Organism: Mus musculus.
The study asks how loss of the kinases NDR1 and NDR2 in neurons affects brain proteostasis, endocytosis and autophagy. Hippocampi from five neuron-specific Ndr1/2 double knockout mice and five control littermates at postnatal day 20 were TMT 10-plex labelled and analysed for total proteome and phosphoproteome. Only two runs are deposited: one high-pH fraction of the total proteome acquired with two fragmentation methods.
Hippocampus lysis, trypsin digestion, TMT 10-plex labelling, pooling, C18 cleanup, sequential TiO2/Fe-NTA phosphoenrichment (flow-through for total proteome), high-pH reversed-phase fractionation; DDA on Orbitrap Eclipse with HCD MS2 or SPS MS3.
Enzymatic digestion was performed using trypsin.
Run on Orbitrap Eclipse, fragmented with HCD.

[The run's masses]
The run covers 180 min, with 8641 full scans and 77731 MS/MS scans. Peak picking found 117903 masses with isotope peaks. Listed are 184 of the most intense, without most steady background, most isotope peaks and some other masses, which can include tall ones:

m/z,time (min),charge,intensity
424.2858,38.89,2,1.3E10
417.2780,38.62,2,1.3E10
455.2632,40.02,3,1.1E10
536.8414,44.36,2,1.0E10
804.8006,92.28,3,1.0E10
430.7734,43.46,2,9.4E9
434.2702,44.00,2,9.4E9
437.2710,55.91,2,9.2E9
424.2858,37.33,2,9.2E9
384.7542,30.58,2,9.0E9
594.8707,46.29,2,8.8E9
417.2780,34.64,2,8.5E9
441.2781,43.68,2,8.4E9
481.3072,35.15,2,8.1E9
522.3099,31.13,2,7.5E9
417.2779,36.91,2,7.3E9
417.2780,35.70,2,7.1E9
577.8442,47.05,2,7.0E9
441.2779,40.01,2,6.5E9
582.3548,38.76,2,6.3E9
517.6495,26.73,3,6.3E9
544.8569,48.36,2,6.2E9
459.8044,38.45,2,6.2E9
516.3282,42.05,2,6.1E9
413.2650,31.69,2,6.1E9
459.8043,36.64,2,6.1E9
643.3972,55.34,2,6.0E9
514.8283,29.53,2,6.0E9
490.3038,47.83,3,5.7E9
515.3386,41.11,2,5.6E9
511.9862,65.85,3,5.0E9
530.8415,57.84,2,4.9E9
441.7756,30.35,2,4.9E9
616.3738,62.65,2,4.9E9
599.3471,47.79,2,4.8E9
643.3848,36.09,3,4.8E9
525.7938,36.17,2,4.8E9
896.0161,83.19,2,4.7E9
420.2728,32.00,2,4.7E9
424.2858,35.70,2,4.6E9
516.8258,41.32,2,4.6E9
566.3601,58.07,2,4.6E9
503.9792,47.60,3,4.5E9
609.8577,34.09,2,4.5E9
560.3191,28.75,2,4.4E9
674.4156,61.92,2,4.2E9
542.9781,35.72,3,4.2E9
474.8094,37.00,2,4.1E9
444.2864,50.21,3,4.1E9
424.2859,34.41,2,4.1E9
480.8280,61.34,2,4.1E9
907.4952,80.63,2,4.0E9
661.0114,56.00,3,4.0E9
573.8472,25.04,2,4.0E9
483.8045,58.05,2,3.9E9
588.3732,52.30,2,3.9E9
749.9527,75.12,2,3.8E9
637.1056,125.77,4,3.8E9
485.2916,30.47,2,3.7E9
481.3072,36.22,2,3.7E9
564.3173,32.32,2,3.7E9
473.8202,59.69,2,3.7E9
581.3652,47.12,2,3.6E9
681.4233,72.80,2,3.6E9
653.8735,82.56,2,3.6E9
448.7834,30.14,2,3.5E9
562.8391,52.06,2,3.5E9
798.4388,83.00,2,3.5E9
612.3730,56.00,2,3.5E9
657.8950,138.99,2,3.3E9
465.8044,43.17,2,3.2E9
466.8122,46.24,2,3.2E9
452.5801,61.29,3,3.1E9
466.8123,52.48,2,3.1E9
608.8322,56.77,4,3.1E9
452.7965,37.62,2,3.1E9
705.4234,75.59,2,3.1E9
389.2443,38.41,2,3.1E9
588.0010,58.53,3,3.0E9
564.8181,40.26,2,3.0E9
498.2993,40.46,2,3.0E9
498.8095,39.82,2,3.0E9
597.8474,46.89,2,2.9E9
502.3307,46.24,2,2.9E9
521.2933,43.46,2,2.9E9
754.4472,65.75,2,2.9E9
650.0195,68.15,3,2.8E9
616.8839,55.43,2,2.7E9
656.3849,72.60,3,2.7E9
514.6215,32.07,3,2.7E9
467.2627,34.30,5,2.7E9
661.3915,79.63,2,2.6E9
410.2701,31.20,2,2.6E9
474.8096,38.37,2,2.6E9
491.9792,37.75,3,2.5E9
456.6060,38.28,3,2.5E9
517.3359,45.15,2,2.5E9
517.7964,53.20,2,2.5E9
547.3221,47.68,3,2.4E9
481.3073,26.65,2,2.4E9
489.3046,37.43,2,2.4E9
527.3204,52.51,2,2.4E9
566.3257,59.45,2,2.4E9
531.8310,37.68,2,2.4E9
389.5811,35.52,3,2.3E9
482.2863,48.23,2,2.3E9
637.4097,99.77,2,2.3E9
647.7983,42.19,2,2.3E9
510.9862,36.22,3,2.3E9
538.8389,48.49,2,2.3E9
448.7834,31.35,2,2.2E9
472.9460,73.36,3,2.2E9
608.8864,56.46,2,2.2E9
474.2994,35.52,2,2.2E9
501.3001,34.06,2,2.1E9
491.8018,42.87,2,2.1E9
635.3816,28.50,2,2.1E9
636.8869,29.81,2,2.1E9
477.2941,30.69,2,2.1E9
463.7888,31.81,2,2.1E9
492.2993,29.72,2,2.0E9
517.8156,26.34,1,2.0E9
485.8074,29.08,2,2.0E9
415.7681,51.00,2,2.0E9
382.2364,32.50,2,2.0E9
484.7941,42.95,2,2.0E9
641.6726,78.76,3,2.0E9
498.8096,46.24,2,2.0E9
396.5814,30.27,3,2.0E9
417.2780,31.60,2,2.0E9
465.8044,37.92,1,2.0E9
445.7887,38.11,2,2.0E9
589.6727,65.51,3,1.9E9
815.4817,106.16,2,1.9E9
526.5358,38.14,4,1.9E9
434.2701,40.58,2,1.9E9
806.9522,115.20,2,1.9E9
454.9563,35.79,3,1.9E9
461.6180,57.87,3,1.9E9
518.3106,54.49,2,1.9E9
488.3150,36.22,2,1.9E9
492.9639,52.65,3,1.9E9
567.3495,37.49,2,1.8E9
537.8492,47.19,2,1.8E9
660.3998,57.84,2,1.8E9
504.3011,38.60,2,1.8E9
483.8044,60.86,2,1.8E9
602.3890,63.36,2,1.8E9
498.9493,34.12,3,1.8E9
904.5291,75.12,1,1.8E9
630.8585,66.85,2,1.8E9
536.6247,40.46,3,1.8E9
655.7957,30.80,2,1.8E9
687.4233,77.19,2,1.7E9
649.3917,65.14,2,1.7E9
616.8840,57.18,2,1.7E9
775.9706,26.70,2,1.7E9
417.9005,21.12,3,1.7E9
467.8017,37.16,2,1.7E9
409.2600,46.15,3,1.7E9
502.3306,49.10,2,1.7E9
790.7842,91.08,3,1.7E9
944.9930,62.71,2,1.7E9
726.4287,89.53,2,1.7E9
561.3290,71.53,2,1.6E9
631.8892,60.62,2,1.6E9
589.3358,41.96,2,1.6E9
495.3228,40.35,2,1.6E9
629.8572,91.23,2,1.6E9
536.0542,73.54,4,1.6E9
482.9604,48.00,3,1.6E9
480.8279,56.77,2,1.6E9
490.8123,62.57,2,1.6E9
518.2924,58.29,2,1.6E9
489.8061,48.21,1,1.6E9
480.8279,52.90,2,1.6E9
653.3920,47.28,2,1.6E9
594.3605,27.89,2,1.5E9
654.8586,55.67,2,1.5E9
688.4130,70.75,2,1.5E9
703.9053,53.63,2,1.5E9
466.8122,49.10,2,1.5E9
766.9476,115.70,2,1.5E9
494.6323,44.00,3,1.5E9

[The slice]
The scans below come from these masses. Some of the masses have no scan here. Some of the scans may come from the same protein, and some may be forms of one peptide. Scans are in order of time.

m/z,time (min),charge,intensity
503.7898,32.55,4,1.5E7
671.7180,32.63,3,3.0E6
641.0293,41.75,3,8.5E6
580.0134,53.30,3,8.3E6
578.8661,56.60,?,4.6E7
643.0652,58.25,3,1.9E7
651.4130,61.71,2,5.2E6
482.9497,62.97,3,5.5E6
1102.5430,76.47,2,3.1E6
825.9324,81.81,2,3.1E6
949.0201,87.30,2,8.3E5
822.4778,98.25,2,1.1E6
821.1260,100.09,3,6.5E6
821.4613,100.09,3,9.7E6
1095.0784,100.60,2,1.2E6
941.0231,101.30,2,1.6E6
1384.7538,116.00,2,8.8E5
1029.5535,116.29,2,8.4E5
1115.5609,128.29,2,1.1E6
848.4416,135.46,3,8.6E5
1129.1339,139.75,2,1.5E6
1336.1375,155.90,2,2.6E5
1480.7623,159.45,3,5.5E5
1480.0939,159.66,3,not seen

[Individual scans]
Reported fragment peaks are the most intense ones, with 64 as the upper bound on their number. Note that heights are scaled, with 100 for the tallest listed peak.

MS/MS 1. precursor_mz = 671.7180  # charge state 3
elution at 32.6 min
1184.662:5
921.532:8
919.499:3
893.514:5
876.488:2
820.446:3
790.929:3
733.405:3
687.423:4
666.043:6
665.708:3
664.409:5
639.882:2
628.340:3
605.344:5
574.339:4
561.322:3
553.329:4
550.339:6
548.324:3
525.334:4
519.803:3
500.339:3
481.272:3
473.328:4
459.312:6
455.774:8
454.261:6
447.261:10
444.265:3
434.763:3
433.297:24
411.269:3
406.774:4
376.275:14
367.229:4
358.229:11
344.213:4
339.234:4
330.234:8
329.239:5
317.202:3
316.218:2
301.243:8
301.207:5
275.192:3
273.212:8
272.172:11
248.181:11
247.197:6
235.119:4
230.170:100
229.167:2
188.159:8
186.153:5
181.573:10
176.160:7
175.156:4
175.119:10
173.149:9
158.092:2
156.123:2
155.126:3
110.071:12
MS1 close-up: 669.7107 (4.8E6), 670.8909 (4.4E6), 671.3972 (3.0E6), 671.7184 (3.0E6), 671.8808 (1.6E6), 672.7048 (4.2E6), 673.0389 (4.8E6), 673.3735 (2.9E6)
Fragment annotation: 230.17 (cleaved tag), 301.24 (a1), 329.24 (b1), 376.28 (y1), 433.30 (y2), 447.26 (b6-NH3++), 455.77 (b6++), 519.80 (b7++), 525.33 (b3-NH3), 548.32 (y3), 605.34 (y4), 665.71 (prec-NH3+++), 666.04 (prec-NH3+++ iso1), 733.41 (y5), 893.51 (b6-NH3)
Peptide call: [TMT6plex]-VGRRPDQQLQGDGK[TMT6plex] picked at isotope +1, probability 99%
From: SERPINE1 mRNA-binding protein 1 (Serbp1, Q9CY58)

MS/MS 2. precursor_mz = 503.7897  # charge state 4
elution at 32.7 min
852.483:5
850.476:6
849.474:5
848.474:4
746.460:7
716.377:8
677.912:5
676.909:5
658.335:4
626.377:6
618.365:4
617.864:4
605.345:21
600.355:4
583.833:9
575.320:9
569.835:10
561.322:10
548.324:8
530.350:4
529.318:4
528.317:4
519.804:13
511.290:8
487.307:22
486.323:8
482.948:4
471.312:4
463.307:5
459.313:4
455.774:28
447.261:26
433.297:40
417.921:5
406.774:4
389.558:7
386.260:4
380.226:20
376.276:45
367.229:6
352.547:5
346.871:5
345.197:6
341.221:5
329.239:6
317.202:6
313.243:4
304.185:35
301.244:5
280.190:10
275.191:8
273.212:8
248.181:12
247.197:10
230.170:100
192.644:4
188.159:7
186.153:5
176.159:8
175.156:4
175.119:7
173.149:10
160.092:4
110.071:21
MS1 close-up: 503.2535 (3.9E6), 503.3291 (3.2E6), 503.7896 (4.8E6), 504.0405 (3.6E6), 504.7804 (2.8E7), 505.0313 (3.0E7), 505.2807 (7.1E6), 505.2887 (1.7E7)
Fragment annotation: 230.17 (cleaved tag), 301.24 (a1), 304.19 (b6+++), 329.24 (b1), 341.22 (b4-NH3++), 346.87 (b7+++), 376.28 (y1), 386.26 (b2), 389.56 (b8+++), 433.30 (y2), 447.26 (b6-NH3++), 455.77 (b6++), 511.29 (b7-NH3++), 519.80 (b7++), 548.32 (y3), 575.32 (b8-NH3++), 583.83 (b8++), 605.35 (y4), 716.38 (y5-NH3)
Peptide call: [TMT6plex]-VGRRPDQQLQGDGK[TMT6plex], probability 99%
From: SERPINE1 mRNA-binding protein 1 (Serbp1, Q9CY58)

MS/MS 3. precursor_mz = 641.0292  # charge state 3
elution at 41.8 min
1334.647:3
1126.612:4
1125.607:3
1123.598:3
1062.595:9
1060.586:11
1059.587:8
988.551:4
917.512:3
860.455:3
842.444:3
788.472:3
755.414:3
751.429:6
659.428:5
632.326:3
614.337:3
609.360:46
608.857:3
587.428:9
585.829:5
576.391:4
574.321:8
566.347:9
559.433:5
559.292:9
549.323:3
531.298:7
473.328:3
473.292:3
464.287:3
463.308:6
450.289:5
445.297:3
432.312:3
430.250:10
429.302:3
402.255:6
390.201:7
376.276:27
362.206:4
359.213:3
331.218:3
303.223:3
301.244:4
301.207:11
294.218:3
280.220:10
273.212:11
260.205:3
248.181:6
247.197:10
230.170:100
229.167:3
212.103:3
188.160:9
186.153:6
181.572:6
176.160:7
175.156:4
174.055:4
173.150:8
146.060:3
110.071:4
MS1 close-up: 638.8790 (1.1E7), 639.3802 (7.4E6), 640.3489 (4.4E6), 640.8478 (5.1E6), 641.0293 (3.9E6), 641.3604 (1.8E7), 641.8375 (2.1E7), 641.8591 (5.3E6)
Fragment annotation: 230.17 (cleaved tag), 294.22 (b1++), 376.28 (y1), 464.29 (b4++), 549.32 (y2-NH3), 559.43 (a1), 566.35 (y2), 585.83 (b7++), 587.43 (b1), 614.34 (b8++), 751.43 (y4), 1334.65 (y10)
Peptide call: [TMT6plex]-K[TMT6plex]PNEGADGQW[Trp->Kynurenin]K[TMT6plex], probability 90%
From: SERPINE1 mRNA-binding protein 1 (Serbp1, Q9CY58)

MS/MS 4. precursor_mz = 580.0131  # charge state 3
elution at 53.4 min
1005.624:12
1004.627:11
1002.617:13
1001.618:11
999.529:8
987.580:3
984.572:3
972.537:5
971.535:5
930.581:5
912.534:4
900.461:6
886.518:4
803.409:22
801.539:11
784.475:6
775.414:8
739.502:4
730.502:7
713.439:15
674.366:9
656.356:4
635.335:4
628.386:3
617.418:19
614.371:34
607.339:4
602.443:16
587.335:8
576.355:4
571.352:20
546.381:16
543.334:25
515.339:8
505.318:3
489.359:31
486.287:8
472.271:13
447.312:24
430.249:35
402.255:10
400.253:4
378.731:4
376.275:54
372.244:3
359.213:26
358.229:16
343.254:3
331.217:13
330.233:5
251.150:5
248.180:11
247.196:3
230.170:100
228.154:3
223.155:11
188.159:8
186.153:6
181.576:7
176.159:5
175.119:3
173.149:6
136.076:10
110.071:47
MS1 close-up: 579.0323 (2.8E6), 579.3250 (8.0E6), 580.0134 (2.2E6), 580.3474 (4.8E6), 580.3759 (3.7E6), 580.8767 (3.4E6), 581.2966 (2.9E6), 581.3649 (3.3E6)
Fragment annotation: 110.07 (immonium H), 230.17 (cleaved tag), 330.23 (a1), 358.23 (b1), 376.28 (y1), 486.29 (b2), 489.36 (y2), 576.36 (y8++), 587.34 (b3), 602.44 (y3), 656.36 (b4-H2O), 674.37 (b4), 739.50 (y4), 775.41 (a5), 803.41 (b5), 900.46 (b6), 971.54 (a7), 972.54 (a7 iso1), 999.53 (b7)
Peptide call: [TMT6plex]-QQTSEPVHILK[TMT6plex], probability 99%
From: E3 ubiquitin-protein ligase MYCBP2 (Mycbp2, Q7TPH6)

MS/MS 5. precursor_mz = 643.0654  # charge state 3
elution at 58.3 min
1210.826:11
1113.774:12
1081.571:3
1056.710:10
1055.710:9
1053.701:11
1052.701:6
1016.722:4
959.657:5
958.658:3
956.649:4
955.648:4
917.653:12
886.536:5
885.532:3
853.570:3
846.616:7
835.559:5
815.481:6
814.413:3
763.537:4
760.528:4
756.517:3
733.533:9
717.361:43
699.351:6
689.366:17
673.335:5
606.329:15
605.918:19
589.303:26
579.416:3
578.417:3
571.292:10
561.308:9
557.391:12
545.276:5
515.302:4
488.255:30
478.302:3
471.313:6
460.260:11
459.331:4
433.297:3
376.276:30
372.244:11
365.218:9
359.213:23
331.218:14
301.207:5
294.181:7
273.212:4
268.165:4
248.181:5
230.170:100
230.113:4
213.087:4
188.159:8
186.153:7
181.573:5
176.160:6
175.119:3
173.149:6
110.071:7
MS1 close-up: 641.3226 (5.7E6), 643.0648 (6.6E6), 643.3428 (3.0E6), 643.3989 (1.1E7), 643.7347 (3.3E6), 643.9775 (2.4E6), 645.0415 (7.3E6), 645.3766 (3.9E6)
Fragment annotation: 230.11 (int. TQ), 230.17 (cleaved tag), 268.17 (int. PVA), 294.18 (int. PPV), 331.22 (a1), 359.21 (b1), 365.22 (int. PPVA), 376.28 (y1), 459.33 (y4++), 460.26 (a2), 478.30 (int. PPVAL), 488.26 (b2), 557.39 (y6++), 561.31 (a3), 571.29 (b3-H2O), 589.30 (b3), 605.92 (y7++), 689.37 (a4), 699.35 (b4-H2O), 717.36 (b4), 733.53 (y2), 814.41 (b5), 835.56 (int. PPVALK[TMT6plex]), 846.62 (y3), 917.65 (y4), 1016.72 (y5), 1081.57 (b8), 1113.77 (y6), 1210.83 (y7)
Peptide call: [TMT6plex]-EETQPPVALK[TMT6plex]K[TMT6plex], probability 99%
From: SERPINE1 mRNA-binding protein 1 (Serbp1, Q9CY58)

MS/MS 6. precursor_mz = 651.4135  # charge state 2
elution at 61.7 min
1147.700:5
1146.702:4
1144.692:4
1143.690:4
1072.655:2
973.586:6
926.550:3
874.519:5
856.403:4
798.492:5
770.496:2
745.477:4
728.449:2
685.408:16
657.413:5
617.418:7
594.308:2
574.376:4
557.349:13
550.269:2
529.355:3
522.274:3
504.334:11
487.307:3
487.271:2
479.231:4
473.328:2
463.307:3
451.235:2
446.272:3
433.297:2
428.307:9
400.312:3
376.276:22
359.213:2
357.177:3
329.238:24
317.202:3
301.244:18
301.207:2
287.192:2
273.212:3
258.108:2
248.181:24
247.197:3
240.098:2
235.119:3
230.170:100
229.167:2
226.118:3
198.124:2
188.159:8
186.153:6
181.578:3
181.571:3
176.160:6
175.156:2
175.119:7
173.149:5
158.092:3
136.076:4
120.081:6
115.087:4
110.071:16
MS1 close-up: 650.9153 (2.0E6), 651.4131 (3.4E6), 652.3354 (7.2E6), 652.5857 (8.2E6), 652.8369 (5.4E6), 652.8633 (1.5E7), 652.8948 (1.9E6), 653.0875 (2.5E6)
Fragment annotation: 230.17 (cleaved tag), 301.24 (a1), 329.24 (b1), 357.18 (int. VEQ), 376.28 (y1), 400.31 (a2), 428.31 (b2), 487.31 (y2-NH3), 504.33 (y2), 529.36 (a3), 557.35 (b3), 617.42 (y3), 657.41 (a4), 685.41 (b4), 728.45 (y4-NH3), 745.48 (y4), 770.50 (a5), 798.49 (b5), 874.52 (y5), 926.55 (b6), 973.59 (y6)
Peptide call: [TMT6plex]-VVEQLQK[TMT6plex], probability 99%
From: DNA polymerase beta (Polb, Q8K409)

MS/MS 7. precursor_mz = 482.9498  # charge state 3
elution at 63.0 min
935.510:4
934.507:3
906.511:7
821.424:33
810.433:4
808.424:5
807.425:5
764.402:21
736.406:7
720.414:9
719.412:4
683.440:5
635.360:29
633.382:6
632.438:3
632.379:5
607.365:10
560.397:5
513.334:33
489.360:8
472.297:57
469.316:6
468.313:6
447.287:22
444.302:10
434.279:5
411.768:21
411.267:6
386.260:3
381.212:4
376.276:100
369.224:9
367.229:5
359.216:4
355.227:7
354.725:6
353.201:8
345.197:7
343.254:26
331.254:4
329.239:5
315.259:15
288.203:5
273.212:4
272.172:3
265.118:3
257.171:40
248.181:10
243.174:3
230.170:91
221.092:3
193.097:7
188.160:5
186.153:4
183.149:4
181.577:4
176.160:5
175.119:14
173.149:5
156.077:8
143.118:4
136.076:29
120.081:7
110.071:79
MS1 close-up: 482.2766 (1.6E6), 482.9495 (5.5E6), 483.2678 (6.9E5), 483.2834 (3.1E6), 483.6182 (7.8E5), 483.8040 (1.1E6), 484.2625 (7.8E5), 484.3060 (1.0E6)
Fragment annotation: 110.07 (immonium H), 136.08 (immonium Y), 230.17 (cleaved tag), 257.17 (y2++), 315.26 (a1), 343.25 (b1), 376.28 (y1), 444.30 (a2), 472.30 (b2), 513.33 (y2), 607.37 (a3), 635.36 (b3), 683.44 (y4), 736.41 (a4), 764.40 (b4), 821.42 (b5), 906.51 (a6), 934.51 (b6), 935.51 (b6 iso1)
Peptide call: [TMT6plex]-LEYEGLHK[TMT6plex], probability 99%
From: E3 ubiquitin-protein ligase MYCBP2 (Mycbp2, Q7TPH6)

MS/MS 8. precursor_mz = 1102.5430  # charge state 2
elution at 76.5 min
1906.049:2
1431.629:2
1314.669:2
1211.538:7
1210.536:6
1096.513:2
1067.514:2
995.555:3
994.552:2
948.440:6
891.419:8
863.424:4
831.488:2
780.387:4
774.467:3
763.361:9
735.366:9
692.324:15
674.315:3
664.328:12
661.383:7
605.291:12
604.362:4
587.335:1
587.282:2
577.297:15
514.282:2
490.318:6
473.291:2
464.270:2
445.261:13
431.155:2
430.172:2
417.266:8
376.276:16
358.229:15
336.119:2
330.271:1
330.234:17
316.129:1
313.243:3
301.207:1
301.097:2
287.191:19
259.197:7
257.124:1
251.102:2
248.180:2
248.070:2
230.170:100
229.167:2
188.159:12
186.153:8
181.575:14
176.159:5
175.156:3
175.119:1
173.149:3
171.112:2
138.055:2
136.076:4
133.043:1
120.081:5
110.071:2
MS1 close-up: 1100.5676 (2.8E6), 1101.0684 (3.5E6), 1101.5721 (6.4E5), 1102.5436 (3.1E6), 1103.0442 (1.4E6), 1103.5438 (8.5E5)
Fragment annotation: 120.08 (immonium F), 133.04 (immonium C(cam)), 136.08 (immonium Y), 171.11 (int. GL), 230.17 (cleaved tag), 248.07 (int. SC[Carbamidomethyl]), 257.12 (int. AQG), 259.20 (a1), 287.19 (b1), 330.23 (a2), 336.12 (int. DYG), 358.23 (b2), 376.28 (y1), 417.27 (a3), 445.26 (b3), 473.29 (y2-NH3), 490.32 (y2), 577.30 (a4), 587.28 (b4-H2O), 587.34 (y3-NH3), 604.36 (y3), 605.29 (b4), 661.38 (y4), 664.33 (a5), 674.32 (b5-H2O), 692.32 (b5), 735.37 (a6), 763.36 (b6), 774.47 (y5), 831.49 (y6), 863.42 (a7), 891.42 (b7), 948.44 (b8), 994.55 (y7), 1210.54 (b10), 1211.54 (b10 iso1)
Peptide call: [TMT6plex]-GASC[Carbamidomethyl]SAQGFDYGLGNNK[TMT6plex], probability 99%
From: E3 ubiquitin-protein ligase MYCBP2 (Mycbp2, Q7TPH6)

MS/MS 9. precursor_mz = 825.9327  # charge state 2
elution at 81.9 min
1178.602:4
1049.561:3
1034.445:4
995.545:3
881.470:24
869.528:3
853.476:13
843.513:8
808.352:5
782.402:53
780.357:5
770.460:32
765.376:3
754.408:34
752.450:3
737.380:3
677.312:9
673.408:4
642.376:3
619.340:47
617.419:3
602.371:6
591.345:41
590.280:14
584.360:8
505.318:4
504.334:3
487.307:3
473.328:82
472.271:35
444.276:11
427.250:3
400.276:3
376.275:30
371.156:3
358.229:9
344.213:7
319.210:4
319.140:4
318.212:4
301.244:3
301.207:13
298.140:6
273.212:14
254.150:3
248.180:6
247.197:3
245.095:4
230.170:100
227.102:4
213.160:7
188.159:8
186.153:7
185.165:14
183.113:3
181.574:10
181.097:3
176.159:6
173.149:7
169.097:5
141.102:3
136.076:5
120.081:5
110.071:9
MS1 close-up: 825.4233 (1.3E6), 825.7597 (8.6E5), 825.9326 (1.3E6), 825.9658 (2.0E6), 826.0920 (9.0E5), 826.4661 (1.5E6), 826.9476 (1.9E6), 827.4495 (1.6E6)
Fragment annotation: 230.17 (cleaved tag), 344.21 (b1), 376.28 (y1), 487.31 (y2-NH3), 504.33 (y2), 590.28 (b3), 617.42 (y3), 677.31 (b4), 780.36 (a5), 808.35 (b5), 843.51 (y5), 1034.45 (b7)
Peptide call: [TMT6plex]-NMDSMPELQK[TMT6plex], probability 90%
From: Regulator of nonsense transcripts 1 (Upf1, Q9EPU0)
Probable co-eluting peptide: [TMT6plex]-AGNFYVPAEPK[TMT6plex] (2+, m/z 825.97): 358.23 (b2), 472.27 (b3), 473.33 (y2), 602.37 (y3), 619.34 (b4), 673.41 (y4), 770.46 (y5), 782.40 (b5), 869.53 (y6), 881.47 (b6), 1049.56 (b8), 1178.60 (b9)

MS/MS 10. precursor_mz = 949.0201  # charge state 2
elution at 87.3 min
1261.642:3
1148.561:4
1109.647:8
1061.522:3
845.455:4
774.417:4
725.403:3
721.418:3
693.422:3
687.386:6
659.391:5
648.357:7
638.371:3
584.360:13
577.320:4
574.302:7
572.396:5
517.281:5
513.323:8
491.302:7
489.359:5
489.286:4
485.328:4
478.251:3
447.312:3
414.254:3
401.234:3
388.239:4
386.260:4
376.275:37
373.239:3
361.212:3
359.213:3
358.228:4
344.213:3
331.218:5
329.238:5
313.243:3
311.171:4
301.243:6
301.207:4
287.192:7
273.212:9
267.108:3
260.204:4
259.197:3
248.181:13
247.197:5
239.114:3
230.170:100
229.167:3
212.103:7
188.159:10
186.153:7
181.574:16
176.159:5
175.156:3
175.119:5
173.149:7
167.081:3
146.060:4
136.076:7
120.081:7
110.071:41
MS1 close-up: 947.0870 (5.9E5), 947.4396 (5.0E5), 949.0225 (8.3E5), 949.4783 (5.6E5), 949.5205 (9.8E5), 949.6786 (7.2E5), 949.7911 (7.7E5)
Fragment annotation: 230.17 (cleaved tag), 259.20 (a1), 287.19 (b1), 376.28 (y1), 388.24 (b2), 489.29 (a3), 489.36 (y2), 517.28 (b3), 572.40 (y3-CH4SO), 574.30 (b4), 659.39 (a5), 687.39 (b5), 774.42 (b6), 845.46 (b7), 1061.52 (b9), 1148.56 (b10), 1261.64 (b11)
Peptide call: [TMT6plex]-GTEGLSASESLM[Oxidation]LK[TMT6plex], probability 99%
From: E3 ubiquitin-protein ligase MYCBP2 (Mycbp2, Q7TPH6)

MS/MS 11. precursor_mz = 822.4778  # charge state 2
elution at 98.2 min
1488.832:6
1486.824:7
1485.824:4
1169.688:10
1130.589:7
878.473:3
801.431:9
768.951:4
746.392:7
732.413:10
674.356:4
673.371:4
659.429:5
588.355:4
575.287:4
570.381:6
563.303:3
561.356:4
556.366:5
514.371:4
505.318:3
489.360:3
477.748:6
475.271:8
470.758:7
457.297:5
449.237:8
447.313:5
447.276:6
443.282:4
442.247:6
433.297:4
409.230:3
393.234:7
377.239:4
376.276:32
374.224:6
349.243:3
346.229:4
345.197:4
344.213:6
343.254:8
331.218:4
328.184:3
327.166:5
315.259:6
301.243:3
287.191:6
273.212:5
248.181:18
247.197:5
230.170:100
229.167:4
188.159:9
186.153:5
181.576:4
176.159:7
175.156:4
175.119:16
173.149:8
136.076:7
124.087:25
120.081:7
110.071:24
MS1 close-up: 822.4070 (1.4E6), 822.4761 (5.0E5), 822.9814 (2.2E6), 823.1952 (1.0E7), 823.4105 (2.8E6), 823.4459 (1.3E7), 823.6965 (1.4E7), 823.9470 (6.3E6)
Fragment annotation: 175.12 (y1), 230.17 (cleaved tag), 287.19 (b1), 346.23 (a2), 374.22 (b2), 447.28 (a3), 475.27 (b3), 514.37 (y4), 673.37 (b5), 801.43 (b6), 1130.59 (b9), 1169.69 (y10)
Peptide call: [TMT6plex]-GSTPTQISEIIIR, probability 99%
From: E3 ubiquitin-protein ligase MYCBP2 (Mycbp2, Q7TPH6)

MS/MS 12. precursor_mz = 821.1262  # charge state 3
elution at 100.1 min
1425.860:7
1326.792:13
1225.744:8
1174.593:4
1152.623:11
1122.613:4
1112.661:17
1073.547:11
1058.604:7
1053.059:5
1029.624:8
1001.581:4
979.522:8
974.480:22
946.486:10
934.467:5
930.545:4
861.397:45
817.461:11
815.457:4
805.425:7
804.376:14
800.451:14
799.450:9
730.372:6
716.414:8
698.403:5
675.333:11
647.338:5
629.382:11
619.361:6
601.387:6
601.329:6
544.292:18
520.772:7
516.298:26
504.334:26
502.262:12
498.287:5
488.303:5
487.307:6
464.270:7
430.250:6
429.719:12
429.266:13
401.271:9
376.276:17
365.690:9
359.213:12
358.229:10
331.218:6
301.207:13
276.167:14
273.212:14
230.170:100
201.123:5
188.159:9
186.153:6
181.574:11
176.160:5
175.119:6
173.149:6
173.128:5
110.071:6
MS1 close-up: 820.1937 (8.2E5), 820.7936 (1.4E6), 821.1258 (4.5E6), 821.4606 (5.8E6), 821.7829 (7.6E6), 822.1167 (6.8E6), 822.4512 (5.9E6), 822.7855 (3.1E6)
Fragment annotation: 230.17 (cleaved tag), 273.21 (a1), 301.21 (b1), 358.23 (b2), 376.28 (y1), 401.27 (a3), 429.27 (b3), 487.31 (y2-NH3), 488.30 (a4), 498.29 (b4-H2O), 504.33 (y2), 516.30 (b4), 601.39 (a5), 619.36 (y3), 629.38 (b5), 698.40 (b6-H2O), 716.41 (b6), 799.45 (b7-H2O), 805.43 (y5), 815.46 (prec-NH3+++), 817.46 (b7), 930.55 (b8), 934.47 (y6), 979.52 (b18++), 1001.58 (b9), 1058.60 (b10), 1073.55 (y7-NH3)
Peptide call: [TMT6plex]-AGASISTLAGLSLREGEDQK[TMT6plex], probability 99%
From: Dynactin subunit 4 (Dctn4, Q8CBY8)
Probable co-eluting peptide: [TMT6plex]-EANMEGIVTIM[Oxidation]GLK[TMT6plex]PETR (3+, m/z 821.78): 175.12 (y1), 276.17 (y2), 430.25 (b2), 502.26 (y4), 544.29 (b3), 675.33 (b4), 804.38 (b5), 861.40 (b6), 974.48 (b7), 1029.62 (y7), 1174.59 (b9)

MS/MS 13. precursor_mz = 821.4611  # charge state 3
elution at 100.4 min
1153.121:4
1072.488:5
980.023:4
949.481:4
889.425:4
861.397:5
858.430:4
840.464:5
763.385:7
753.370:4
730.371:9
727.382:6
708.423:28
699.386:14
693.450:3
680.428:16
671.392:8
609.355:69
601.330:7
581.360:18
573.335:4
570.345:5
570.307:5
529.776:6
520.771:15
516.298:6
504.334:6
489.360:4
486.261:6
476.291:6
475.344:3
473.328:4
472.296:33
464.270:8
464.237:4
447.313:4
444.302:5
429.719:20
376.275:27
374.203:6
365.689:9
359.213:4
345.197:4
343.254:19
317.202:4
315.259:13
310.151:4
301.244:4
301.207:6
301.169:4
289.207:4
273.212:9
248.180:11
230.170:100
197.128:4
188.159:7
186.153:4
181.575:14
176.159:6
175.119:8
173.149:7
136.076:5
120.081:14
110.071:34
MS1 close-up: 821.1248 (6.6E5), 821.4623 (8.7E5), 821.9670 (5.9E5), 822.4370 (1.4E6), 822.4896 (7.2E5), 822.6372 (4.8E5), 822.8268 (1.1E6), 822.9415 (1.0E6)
Fragment annotation: 230.17 (cleaved tag), 273.21 (a1), 301.21 (b1), 376.28 (y1), 504.33 (y2), 516.30 (b4)
Peptide call: [TMT6plex]-AGASISTLAGLSLREGEDQK[TMT6plex] picked at isotope +1, probability 55%
From: Dynactin subunit 4 (Dctn4, Q8CBY8), if the peptide is right

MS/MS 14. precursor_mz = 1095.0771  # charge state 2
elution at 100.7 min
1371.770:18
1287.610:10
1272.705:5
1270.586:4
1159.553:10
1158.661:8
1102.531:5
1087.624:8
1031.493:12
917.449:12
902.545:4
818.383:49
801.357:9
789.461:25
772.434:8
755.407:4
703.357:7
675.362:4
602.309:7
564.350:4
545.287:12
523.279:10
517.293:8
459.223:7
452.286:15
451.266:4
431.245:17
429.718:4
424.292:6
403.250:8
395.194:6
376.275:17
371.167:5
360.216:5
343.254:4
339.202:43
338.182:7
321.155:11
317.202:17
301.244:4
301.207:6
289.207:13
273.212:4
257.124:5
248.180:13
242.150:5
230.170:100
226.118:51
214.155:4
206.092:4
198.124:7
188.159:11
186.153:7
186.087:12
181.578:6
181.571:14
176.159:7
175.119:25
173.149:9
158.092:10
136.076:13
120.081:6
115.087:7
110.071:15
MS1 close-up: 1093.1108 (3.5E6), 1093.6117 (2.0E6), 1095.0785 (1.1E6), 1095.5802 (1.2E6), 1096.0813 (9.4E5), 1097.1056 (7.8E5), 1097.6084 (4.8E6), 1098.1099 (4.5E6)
Fragment annotation: 136.08 (immonium Y), 158.09 (y1-NH3), 175.12 (y1), 186.09 (int. NA), 198.12 (int. PQ-CO), 214.16 (int. QI-CO), 226.12 (int. PQ), 230.17 (cleaved tag), 242.15 (int. QI), 257.12 (int. AGQ), 289.21 (a1), 317.20 (b1), 321.16 (y2-NH3), 338.18 (y2), 339.20 (int. QIP), 371.17 (int. NAGQ), 403.25 (a2), 431.25 (b2), 451.27 (y3), 452.29 (int. IPQL), 517.29 (a3), 545.29 (b3), 564.35 (y4), 602.31 (b4), 675.36 (a5), 703.36 (b5), 772.43 (y6-NH3), 789.46 (y6), 801.36 (b6-NH3), 818.38 (b6), 902.55 (y7), 917.45 (b7), 1031.49 (b8), 1087.62 (y9), 1102.53 (b9), 1158.66 (y10), 1159.55 (b10), 1270.59 (b11-NH3), 1272.71 (y11), 1287.61 (b11), 1371.77 (y12)
Peptide call: [TMT6plex]-SNNGTDVNAGQIPQLLYR, probability 99%
From: E3 ubiquitin-protein ligase MYCBP2 (Mycbp2, Q7TPH6)

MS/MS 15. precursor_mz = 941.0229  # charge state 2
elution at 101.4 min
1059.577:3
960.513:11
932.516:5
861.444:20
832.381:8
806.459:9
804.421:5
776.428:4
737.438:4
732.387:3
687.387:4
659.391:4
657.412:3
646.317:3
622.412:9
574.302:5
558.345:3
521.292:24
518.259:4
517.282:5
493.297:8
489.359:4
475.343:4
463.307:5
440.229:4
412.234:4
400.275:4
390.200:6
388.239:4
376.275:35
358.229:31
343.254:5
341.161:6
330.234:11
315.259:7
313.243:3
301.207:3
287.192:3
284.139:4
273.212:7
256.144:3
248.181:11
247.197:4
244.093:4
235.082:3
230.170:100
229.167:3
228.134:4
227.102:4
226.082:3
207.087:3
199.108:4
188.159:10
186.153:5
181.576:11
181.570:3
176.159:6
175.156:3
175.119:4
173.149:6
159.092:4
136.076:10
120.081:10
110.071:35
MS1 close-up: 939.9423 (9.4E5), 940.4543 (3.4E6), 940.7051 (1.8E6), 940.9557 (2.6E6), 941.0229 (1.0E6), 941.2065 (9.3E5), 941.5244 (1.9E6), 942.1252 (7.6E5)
Against scan 10, the neutral mass is about 15.99 Da lighter. The peaks in common include that scan's b1, b2, b3, b4, b5, y1 and y2.
Fragment annotation: 230.17 (cleaved tag), 287.19 (b1), 376.28 (y1), 388.24 (b2), 489.36 (y2), 517.28 (b3), 574.30 (b4), 659.39 (a5), 687.39 (b5), 932.52 (prec-NH3++)
Peptide call: [TMT6plex]-GTEGLSASESLMLK[TMT6plex], probability 90%
From: E3 ubiquitin-protein ligase MYCBP2 (Mycbp2, Q7TPH6)

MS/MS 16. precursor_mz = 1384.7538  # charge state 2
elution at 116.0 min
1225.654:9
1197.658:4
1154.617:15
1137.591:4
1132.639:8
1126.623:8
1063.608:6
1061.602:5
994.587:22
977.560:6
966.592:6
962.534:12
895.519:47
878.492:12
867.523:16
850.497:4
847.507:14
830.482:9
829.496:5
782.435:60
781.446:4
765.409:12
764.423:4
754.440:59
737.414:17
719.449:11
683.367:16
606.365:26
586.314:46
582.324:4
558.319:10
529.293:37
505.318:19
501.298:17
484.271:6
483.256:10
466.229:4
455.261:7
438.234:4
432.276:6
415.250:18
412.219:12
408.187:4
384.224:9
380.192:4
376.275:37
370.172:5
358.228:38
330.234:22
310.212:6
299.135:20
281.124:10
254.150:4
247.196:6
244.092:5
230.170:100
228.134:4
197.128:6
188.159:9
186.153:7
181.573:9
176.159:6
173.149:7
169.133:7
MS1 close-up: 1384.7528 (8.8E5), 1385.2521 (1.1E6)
Fragment annotation: 169.13 (int. PV-CO), 197.13 (int. PV), 228.13 (int. NI), 230.17 (cleaved tag), 244.09 (int. DQ), 254.15 (int. GPV), 281.12 (int. PSN-H2O), 299.14 (int. PSN), 310.21 (int. PVL), 330.23 (a1), 358.23 (b1), 370.17 (int. APSN), 376.28 (y1), 412.22 (int. PSNI), 415.25 (b2), 483.26 (int. PSNIA), 501.30 (a3), 505.32 (y2), 529.29 (b3), 558.32 (a4), 582.32 (int. PSNIAV), 586.31 (b4), 606.37 (y3), 683.37 (b5), 719.45 (y4), 754.44 (a6), 764.42 (b6-H2O), 765.41 (b6-NH3), 782.44 (b6), 829.50 (y5-H2O), 830.48 (y5-NH3), 847.51 (y5), 867.52 (a7), 878.49 (b7-NH3), 895.52 (b7), 962.53 (y6), 966.59 (a8), 977.56 (b8-NH3), 994.59 (b8), 1061.60 (y7), 1126.62 (a9), 1132.64 (y8), 1137.59 (b9-NH3), 1154.62 (b9), 1197.66 (a10), 1225.65 (b10)
Peptide call: [TMT6plex]-QGNGPVLVC[Carbamidomethyl]APSNIAVDQLTEK[TMT6plex], probability 99%
From: Regulator of nonsense transcripts 1 (Upf1, Q9EPU0)

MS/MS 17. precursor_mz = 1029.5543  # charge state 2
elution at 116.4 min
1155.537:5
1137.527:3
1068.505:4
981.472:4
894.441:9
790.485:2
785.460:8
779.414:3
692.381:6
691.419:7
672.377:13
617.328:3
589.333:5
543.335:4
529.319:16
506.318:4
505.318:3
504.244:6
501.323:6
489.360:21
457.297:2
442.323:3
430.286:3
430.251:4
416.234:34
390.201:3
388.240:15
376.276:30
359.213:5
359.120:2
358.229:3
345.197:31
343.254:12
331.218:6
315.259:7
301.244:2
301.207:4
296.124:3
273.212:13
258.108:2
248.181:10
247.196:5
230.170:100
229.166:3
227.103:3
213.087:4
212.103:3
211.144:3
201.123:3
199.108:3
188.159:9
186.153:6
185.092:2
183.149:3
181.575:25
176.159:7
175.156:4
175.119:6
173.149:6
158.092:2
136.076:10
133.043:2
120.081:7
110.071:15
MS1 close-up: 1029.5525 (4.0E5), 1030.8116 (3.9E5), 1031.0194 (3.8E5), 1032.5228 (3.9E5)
Fragment annotation: 136.08 (immonium Y), 230.17 (cleaved tag), 345.20 (b1), 376.28 (y1), 388.24 (a2), 416.23 (b2), 489.36 (y2), 501.32 (a3), 529.32 (b3), 691.42 (y4), 692.38 (b4), 779.41 (b5), 790.49 (y5), 894.44 (b6), 981.47 (b7), 1068.51 (b8), 1137.53 (b9-H2O), 1155.54 (b9)
Peptide call: [TMT6plex]-DAIYSDSSSLVSDLK[TMT6plex], probability 99%
From: E3 ubiquitin-protein ligase MYCBP2 (Mycbp2, Q7TPH6)

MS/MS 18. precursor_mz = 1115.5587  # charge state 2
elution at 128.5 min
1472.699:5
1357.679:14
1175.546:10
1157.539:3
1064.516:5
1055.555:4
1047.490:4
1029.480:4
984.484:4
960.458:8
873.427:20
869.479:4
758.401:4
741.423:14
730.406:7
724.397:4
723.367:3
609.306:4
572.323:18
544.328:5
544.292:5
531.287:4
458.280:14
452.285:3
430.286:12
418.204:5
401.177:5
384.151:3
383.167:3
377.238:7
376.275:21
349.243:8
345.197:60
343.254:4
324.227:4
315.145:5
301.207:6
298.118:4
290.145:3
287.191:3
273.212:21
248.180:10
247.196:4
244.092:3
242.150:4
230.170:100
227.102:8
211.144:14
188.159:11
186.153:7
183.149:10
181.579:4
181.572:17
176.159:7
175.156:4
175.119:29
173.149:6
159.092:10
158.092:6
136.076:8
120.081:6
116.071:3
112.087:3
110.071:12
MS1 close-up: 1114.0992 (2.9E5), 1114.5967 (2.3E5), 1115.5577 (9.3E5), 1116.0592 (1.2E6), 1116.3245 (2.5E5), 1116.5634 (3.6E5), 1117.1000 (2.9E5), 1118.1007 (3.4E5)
Fragment annotation: 112.09 (immonium R-NH3), 158.09 (y1-NH3), 159.09 (immonium W), 175.12 (y1), 183.15 (int. PL-CO), 211.14 (int. PL), 230.17 (cleaved tag), 242.15 (int. IQ), 244.09 (int. QD), 290.15 (y2), 315.15 (int. QW), 324.23 (int. PLI), 345.20 (b1), 401.18 (y3-NH3), 418.20 (y3), 430.29 (a2), 452.29 (int. QPLI), 458.28 (b2), 531.29 (y4), 544.33 (a3), 572.32 (b3), 724.40 (y6-NH3), 730.41 (a4), 741.42 (y6), 758.40 (b4), 869.48 (y7), 873.43 (b5), 960.46 (b6), 1029.48 (b7-H2O), 1047.49 (b7), 1055.56 (y8), 1157.54 (b8-H2O), 1175.55 (b8), 1357.68 (y11), 1472.70 (y12)
Peptide call: [TMT6plex]-DINWDSSQWQPLIQDR, probability 99%
From: Regulator of nonsense transcripts 1 (Upf1, Q9EPU0)

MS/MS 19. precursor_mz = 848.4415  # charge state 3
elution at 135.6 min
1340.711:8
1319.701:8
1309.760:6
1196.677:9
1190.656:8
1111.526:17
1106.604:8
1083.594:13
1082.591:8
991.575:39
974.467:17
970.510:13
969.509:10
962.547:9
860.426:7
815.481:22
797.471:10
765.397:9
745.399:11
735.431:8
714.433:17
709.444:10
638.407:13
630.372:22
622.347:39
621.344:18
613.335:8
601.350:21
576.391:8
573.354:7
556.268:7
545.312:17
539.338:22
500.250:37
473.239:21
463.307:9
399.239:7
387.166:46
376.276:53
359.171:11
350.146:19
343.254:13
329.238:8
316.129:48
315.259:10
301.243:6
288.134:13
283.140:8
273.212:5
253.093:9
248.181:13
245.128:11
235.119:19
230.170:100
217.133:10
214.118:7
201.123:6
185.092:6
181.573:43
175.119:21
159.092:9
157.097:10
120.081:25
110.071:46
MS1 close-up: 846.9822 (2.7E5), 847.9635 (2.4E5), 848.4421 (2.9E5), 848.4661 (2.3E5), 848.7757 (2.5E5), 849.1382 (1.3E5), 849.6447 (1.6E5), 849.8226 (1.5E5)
Fragment annotation: 110.07 (immonium H), 120.08 (immonium F), 159.09 (immonium W), 175.12 (y1), 230.17 (cleaved tag), 301.24 (a1), 329.24 (b1), 399.24 (int. VWL), 556.27 (y9++), 573.35 (y4), 601.35 (b4), 630.37 (y5), 714.43 (b5), 745.40 (y6), 797.47 (b6-H2O), 815.48 (b6), 860.43 (y7), 962.55 (b7), 974.47 (y8), 1111.53 (y9), 1190.66 (b9), 1319.70 (b10)
Peptide call: [TMT6plex]-VNGTITFIDEIHNDDGVWLR, probability 99%
From: E3 ubiquitin-protein ligase MYCBP2 (Mycbp2, Q7TPH6)

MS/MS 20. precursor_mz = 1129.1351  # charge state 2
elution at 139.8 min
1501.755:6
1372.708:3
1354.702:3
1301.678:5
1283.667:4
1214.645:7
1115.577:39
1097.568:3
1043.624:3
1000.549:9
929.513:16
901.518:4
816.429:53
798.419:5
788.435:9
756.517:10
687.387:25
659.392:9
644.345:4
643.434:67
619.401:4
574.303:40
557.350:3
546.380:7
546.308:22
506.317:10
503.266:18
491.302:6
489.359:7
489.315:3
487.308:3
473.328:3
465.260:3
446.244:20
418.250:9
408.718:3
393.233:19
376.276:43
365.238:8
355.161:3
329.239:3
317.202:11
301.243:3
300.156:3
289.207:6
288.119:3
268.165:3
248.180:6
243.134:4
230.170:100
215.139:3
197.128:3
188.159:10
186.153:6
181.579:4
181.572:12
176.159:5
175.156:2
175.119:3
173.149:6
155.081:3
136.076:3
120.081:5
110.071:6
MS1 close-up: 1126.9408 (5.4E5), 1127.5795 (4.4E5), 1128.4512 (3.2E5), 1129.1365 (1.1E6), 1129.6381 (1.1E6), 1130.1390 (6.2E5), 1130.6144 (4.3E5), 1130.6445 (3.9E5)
Fragment annotation: 155.08 (int. PG), 215.14 (int. LE-CO), 230.17 (cleaved tag), 243.13 (int. LE), 268.17 (int. LPG), 288.12 (int. SAE), 289.21 (a1), 300.16 (int. LAD), 317.20 (b1), 376.28 (y1), 418.25 (a2), 446.24 (b2), 489.36 (y2), 503.27 (b3), 546.31 (a4), 546.38 (y3), 574.30 (b4), 643.43 (y4), 659.39 (a5), 687.39 (b5), 756.52 (y5), 788.44 (a6), 798.42 (b6-H2O), 816.43 (b6), 901.52 (a7), 929.51 (b7), 1000.55 (b8), 1043.62 (y8), 1097.57 (b9-H2O), 1115.58 (b9), 1214.65 (b10), 1283.67 (b11-H2O), 1301.68 (b11), 1354.70 (b12-H2O), 1372.71 (b12), 1501.76 (b13)
Peptide call: [TMT6plex]-SEGALELADVSAELPGLK[TMT6plex], probability 99%
From: RNA cytosine C(5)-methyltransferase NSUN2 (Nsun2, Q1HFZ0)

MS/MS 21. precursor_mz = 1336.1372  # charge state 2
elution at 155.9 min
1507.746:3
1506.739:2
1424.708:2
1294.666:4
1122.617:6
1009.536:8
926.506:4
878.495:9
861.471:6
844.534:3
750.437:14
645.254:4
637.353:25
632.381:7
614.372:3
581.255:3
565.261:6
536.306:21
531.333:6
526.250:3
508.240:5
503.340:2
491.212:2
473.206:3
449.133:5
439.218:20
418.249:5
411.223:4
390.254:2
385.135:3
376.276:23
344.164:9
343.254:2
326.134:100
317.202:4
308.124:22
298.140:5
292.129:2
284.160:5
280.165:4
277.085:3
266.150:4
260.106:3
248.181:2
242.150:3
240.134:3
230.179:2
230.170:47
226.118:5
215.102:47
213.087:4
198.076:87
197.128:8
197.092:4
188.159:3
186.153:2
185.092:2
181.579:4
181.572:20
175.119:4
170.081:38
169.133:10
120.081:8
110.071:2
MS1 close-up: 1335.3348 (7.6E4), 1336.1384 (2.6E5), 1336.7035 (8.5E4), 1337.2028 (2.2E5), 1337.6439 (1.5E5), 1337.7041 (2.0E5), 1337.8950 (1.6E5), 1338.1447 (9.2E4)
Fragment annotation: none made
Peptide call: no peptide assigned

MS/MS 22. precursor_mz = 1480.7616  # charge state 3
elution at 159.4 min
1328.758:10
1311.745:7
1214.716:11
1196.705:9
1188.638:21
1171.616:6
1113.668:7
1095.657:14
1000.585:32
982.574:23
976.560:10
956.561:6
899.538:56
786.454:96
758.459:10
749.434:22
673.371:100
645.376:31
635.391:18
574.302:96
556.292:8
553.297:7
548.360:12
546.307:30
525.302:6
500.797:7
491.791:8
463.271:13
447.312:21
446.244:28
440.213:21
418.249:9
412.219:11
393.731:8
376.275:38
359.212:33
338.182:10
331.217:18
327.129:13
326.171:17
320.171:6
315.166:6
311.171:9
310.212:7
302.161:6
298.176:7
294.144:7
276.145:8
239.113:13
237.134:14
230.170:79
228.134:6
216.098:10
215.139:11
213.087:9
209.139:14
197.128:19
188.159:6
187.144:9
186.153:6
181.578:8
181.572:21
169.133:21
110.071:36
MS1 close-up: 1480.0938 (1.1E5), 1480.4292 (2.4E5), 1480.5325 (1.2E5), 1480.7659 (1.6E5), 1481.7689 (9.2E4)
Fragment annotation: 110.07 (immonium H), 169.13 (int. PV-CO), 187.14 (int. LT-CO), 197.13 (int. PV), 209.14 (int. HV-CO), 213.09 (int. DP), 215.14 (int. LT), 216.10 (int. SQ), 228.13 (int. QV), 230.17 (cleaved tag), 237.13 (int. HV), 239.11 (int. TH), 311.17 (int. NPV), 315.17 (int. SQV), 320.17 (int. THV-H2O), 326.17 (int. PVE), 327.13 (int. PDN), 331.22 (a1), 338.18 (int. THV), 359.21 (b1), 376.28 (y1), 412.22 (int. TNPV), 418.25 (a2), 440.21 (int. NPVE), 446.24 (b2), 447.31 (y2), 548.36 (y3), 553.30 (int. PVENL), 556.29 (b3-H2O), 574.30 (b3), 635.39 (y4), 645.38 (a4), 673.37 (b4), 749.43 (y5), 758.46 (a5), 786.45 (b5), 899.54 (b6), 976.56 (y7), 982.57 (b7-H2O), 1000.59 (b7), 1095.66 (b8-H2O), 1113.67 (b8), 1171.62 (y9-NH3), 1188.64 (y9), 1196.71 (b9-H2O), 1214.72 (b9), 1328.76 (b10)
Peptide call: [TMT6plex]-ESQVLLTLTNPVENLTHVTLLEC[Carbamidomethyl]DEGDPDNINSTAK[TMT6plex] picked at isotope +2, probability 98%
From: Dynactin subunit 4 (Dctn4, Q8CBY8)

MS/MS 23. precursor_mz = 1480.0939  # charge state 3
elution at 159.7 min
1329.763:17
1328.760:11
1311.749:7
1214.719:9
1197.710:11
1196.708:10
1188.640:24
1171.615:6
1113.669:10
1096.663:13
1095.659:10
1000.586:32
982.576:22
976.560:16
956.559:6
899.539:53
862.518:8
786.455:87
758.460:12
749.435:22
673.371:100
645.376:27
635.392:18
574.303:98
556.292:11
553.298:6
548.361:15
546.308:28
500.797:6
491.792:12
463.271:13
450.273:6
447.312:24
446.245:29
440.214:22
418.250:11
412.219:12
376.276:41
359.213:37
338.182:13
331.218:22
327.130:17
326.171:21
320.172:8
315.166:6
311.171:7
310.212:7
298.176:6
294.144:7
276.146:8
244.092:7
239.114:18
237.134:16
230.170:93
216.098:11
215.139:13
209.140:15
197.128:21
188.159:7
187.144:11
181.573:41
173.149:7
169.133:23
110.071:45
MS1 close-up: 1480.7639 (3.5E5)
Fragment annotation: 110.07 (immonium H), 169.13 (int. PV-CO), 187.14 (int. LT-CO), 197.13 (int. PV), 209.14 (int. HV-CO), 215.14 (int. LT), 216.10 (int. SQ), 230.17 (cleaved tag), 237.13 (int. HV), 239.11 (int. TH), 244.09 (int. EN), 311.17 (int. NPV), 315.17 (int. SQV), 320.17 (int. THV-H2O), 326.17 (int. PVE), 327.13 (int. PDN), 331.22 (a1), 338.18 (int. THV), 359.21 (b1), 376.28 (y1), 412.22 (int. TNPV), 418.25 (a2), 440.21 (int. NPVE), 446.25 (b2), 447.31 (y2), 548.36 (y3), 553.30 (int. PVENL), 556.29 (b3-H2O), 574.30 (b3), 635.39 (y4), 645.38 (a4), 673.37 (b4), 749.44 (y5), 758.46 (a5), 786.46 (b5), 862.52 (y6), 899.54 (b6), 976.56 (y7), 982.58 (b7-H2O), 1000.59 (b7), 1095.66 (b8-H2O), 1113.67 (b8), 1171.62 (y9-NH3), 1188.64 (y9), 1196.71 (b9-H2O), 1197.71 (b9-H2O iso1), 1214.72 (b9), 1328.76 (b10), 1329.76 (b10 iso1)
Peptide call: [TMT6plex]-ESQVLLTLTNPVENLTHVTLLEC[Carbamidomethyl]DEGDPDNINSTAK[TMT6plex], probability 99%
From: Dynactin subunit 4 (Dctn4, Q8CBY8)

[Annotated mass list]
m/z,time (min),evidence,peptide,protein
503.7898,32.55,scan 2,[TMT6plex]-VGRRPDQQLQGDGK[TMT6plex],Serbp1
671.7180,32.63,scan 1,[TMT6plex]-VGRRPDQQLQGDGK[TMT6plex] picked at isotope +1,Serbp1
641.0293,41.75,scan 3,[TMT6plex]-K[TMT6plex]PNEGADGQW[Trp->Kynurenin]K[TMT6plex],Serbp1
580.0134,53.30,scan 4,[TMT6plex]-QQTSEPVHILK[TMT6plex],Mycbp2
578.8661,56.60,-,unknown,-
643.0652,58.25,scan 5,[TMT6plex]-EETQPPVALK[TMT6plex]K[TMT6plex],Serbp1
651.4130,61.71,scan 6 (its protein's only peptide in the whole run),[TMT6plex]-VVEQLQK[TMT6plex],Polb (rests on one peptide)
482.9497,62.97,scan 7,[TMT6plex]-LEYEGLHK[TMT6plex],Mycbp2
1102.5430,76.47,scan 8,[TMT6plex]-GASC[Carbamidomethyl]SAQGFDYGLGNNK[TMT6plex],Mycbp2
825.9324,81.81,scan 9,[TMT6plex]-NMDSMPELQK[TMT6plex],Upf1
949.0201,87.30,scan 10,[TMT6plex]-GTEGLSASESLM[Oxidation]LK[TMT6plex],Mycbp2
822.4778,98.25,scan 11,[TMT6plex]-GSTPTQISEIIIR,Mycbp2
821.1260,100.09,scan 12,[TMT6plex]-AGASISTLAGLSLREGEDQK[TMT6plex],Dctn4
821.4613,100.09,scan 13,[TMT6plex]-AGASISTLAGLSLREGEDQK[TMT6plex] picked at isotope +1 (uncertain),"Dctn4, if the peptide is right"
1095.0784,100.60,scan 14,[TMT6plex]-SNNGTDVNAGQIPQLLYR,Mycbp2
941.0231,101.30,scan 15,[TMT6plex]-GTEGLSASESLMLK[TMT6plex],Mycbp2
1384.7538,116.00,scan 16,[TMT6plex]-QGNGPVLVC[Carbamidomethyl]APSNIAVDQLTEK[TMT6plex],Upf1
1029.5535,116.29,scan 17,[TMT6plex]-DAIYSDSSSLVSDLK[TMT6plex],Mycbp2
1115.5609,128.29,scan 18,[TMT6plex]-DINWDSSQWQPLIQDR,Upf1
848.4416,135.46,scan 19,[TMT6plex]-VNGTITFIDEIHNDDGVWLR,Mycbp2
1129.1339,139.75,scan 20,[TMT6plex]-SEGALELADVSAELPGLK[TMT6plex],Nsun2
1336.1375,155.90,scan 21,unknown,-
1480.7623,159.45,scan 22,[TMT6plex]-ESQVLLTLTNPVENLTHVTLLEC[Carbamidomethyl]DEGDPDNINSTAK[TMT6plex] picked at isotope +2,Dctn4
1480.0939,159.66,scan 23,[TMT6plex]-ESQVLLTLTNPVENLTHVTLLEC[Carbamidomethyl]DEGDPDNINSTAK[TMT6plex],Dctn4

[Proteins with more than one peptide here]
- Scans 1, 2, 3 and 5: 3 peptides of SERPINE1 mRNA-binding protein 1 (Serbp1, Q9CY58). These scans cover residues 93-103, 109-122 and 309-319 of its 407 residues.
- Scans 4, 7, 8, 10, 11, 14, 15, 17 and 19: 8 peptides of E3 ubiquitin-protein ligase MYCBP2 (Mycbp2, Q7TPH6). These scans cover residues 665-679, 1368-1385, 1398-1408, 2492-2511, 2717-2733, 2832-2845, 4236-4248 and 4580-4587 of its 4749 residues.
- Scans 9, 16 and 18: 3 peptides of Regulator of nonsense transcripts 1 (Upf1, Q9EPU0). These scans cover residues 216-231, 518-539 and 573-582 of its 1124 residues.
- Scans 12, 22 and 23: 2 peptides of Dynactin subunit 4 (Dctn4, Q8CBY8). These scans cover residues 200-219 and 329-364 of its 467 residues. Scan 13 may belong here too.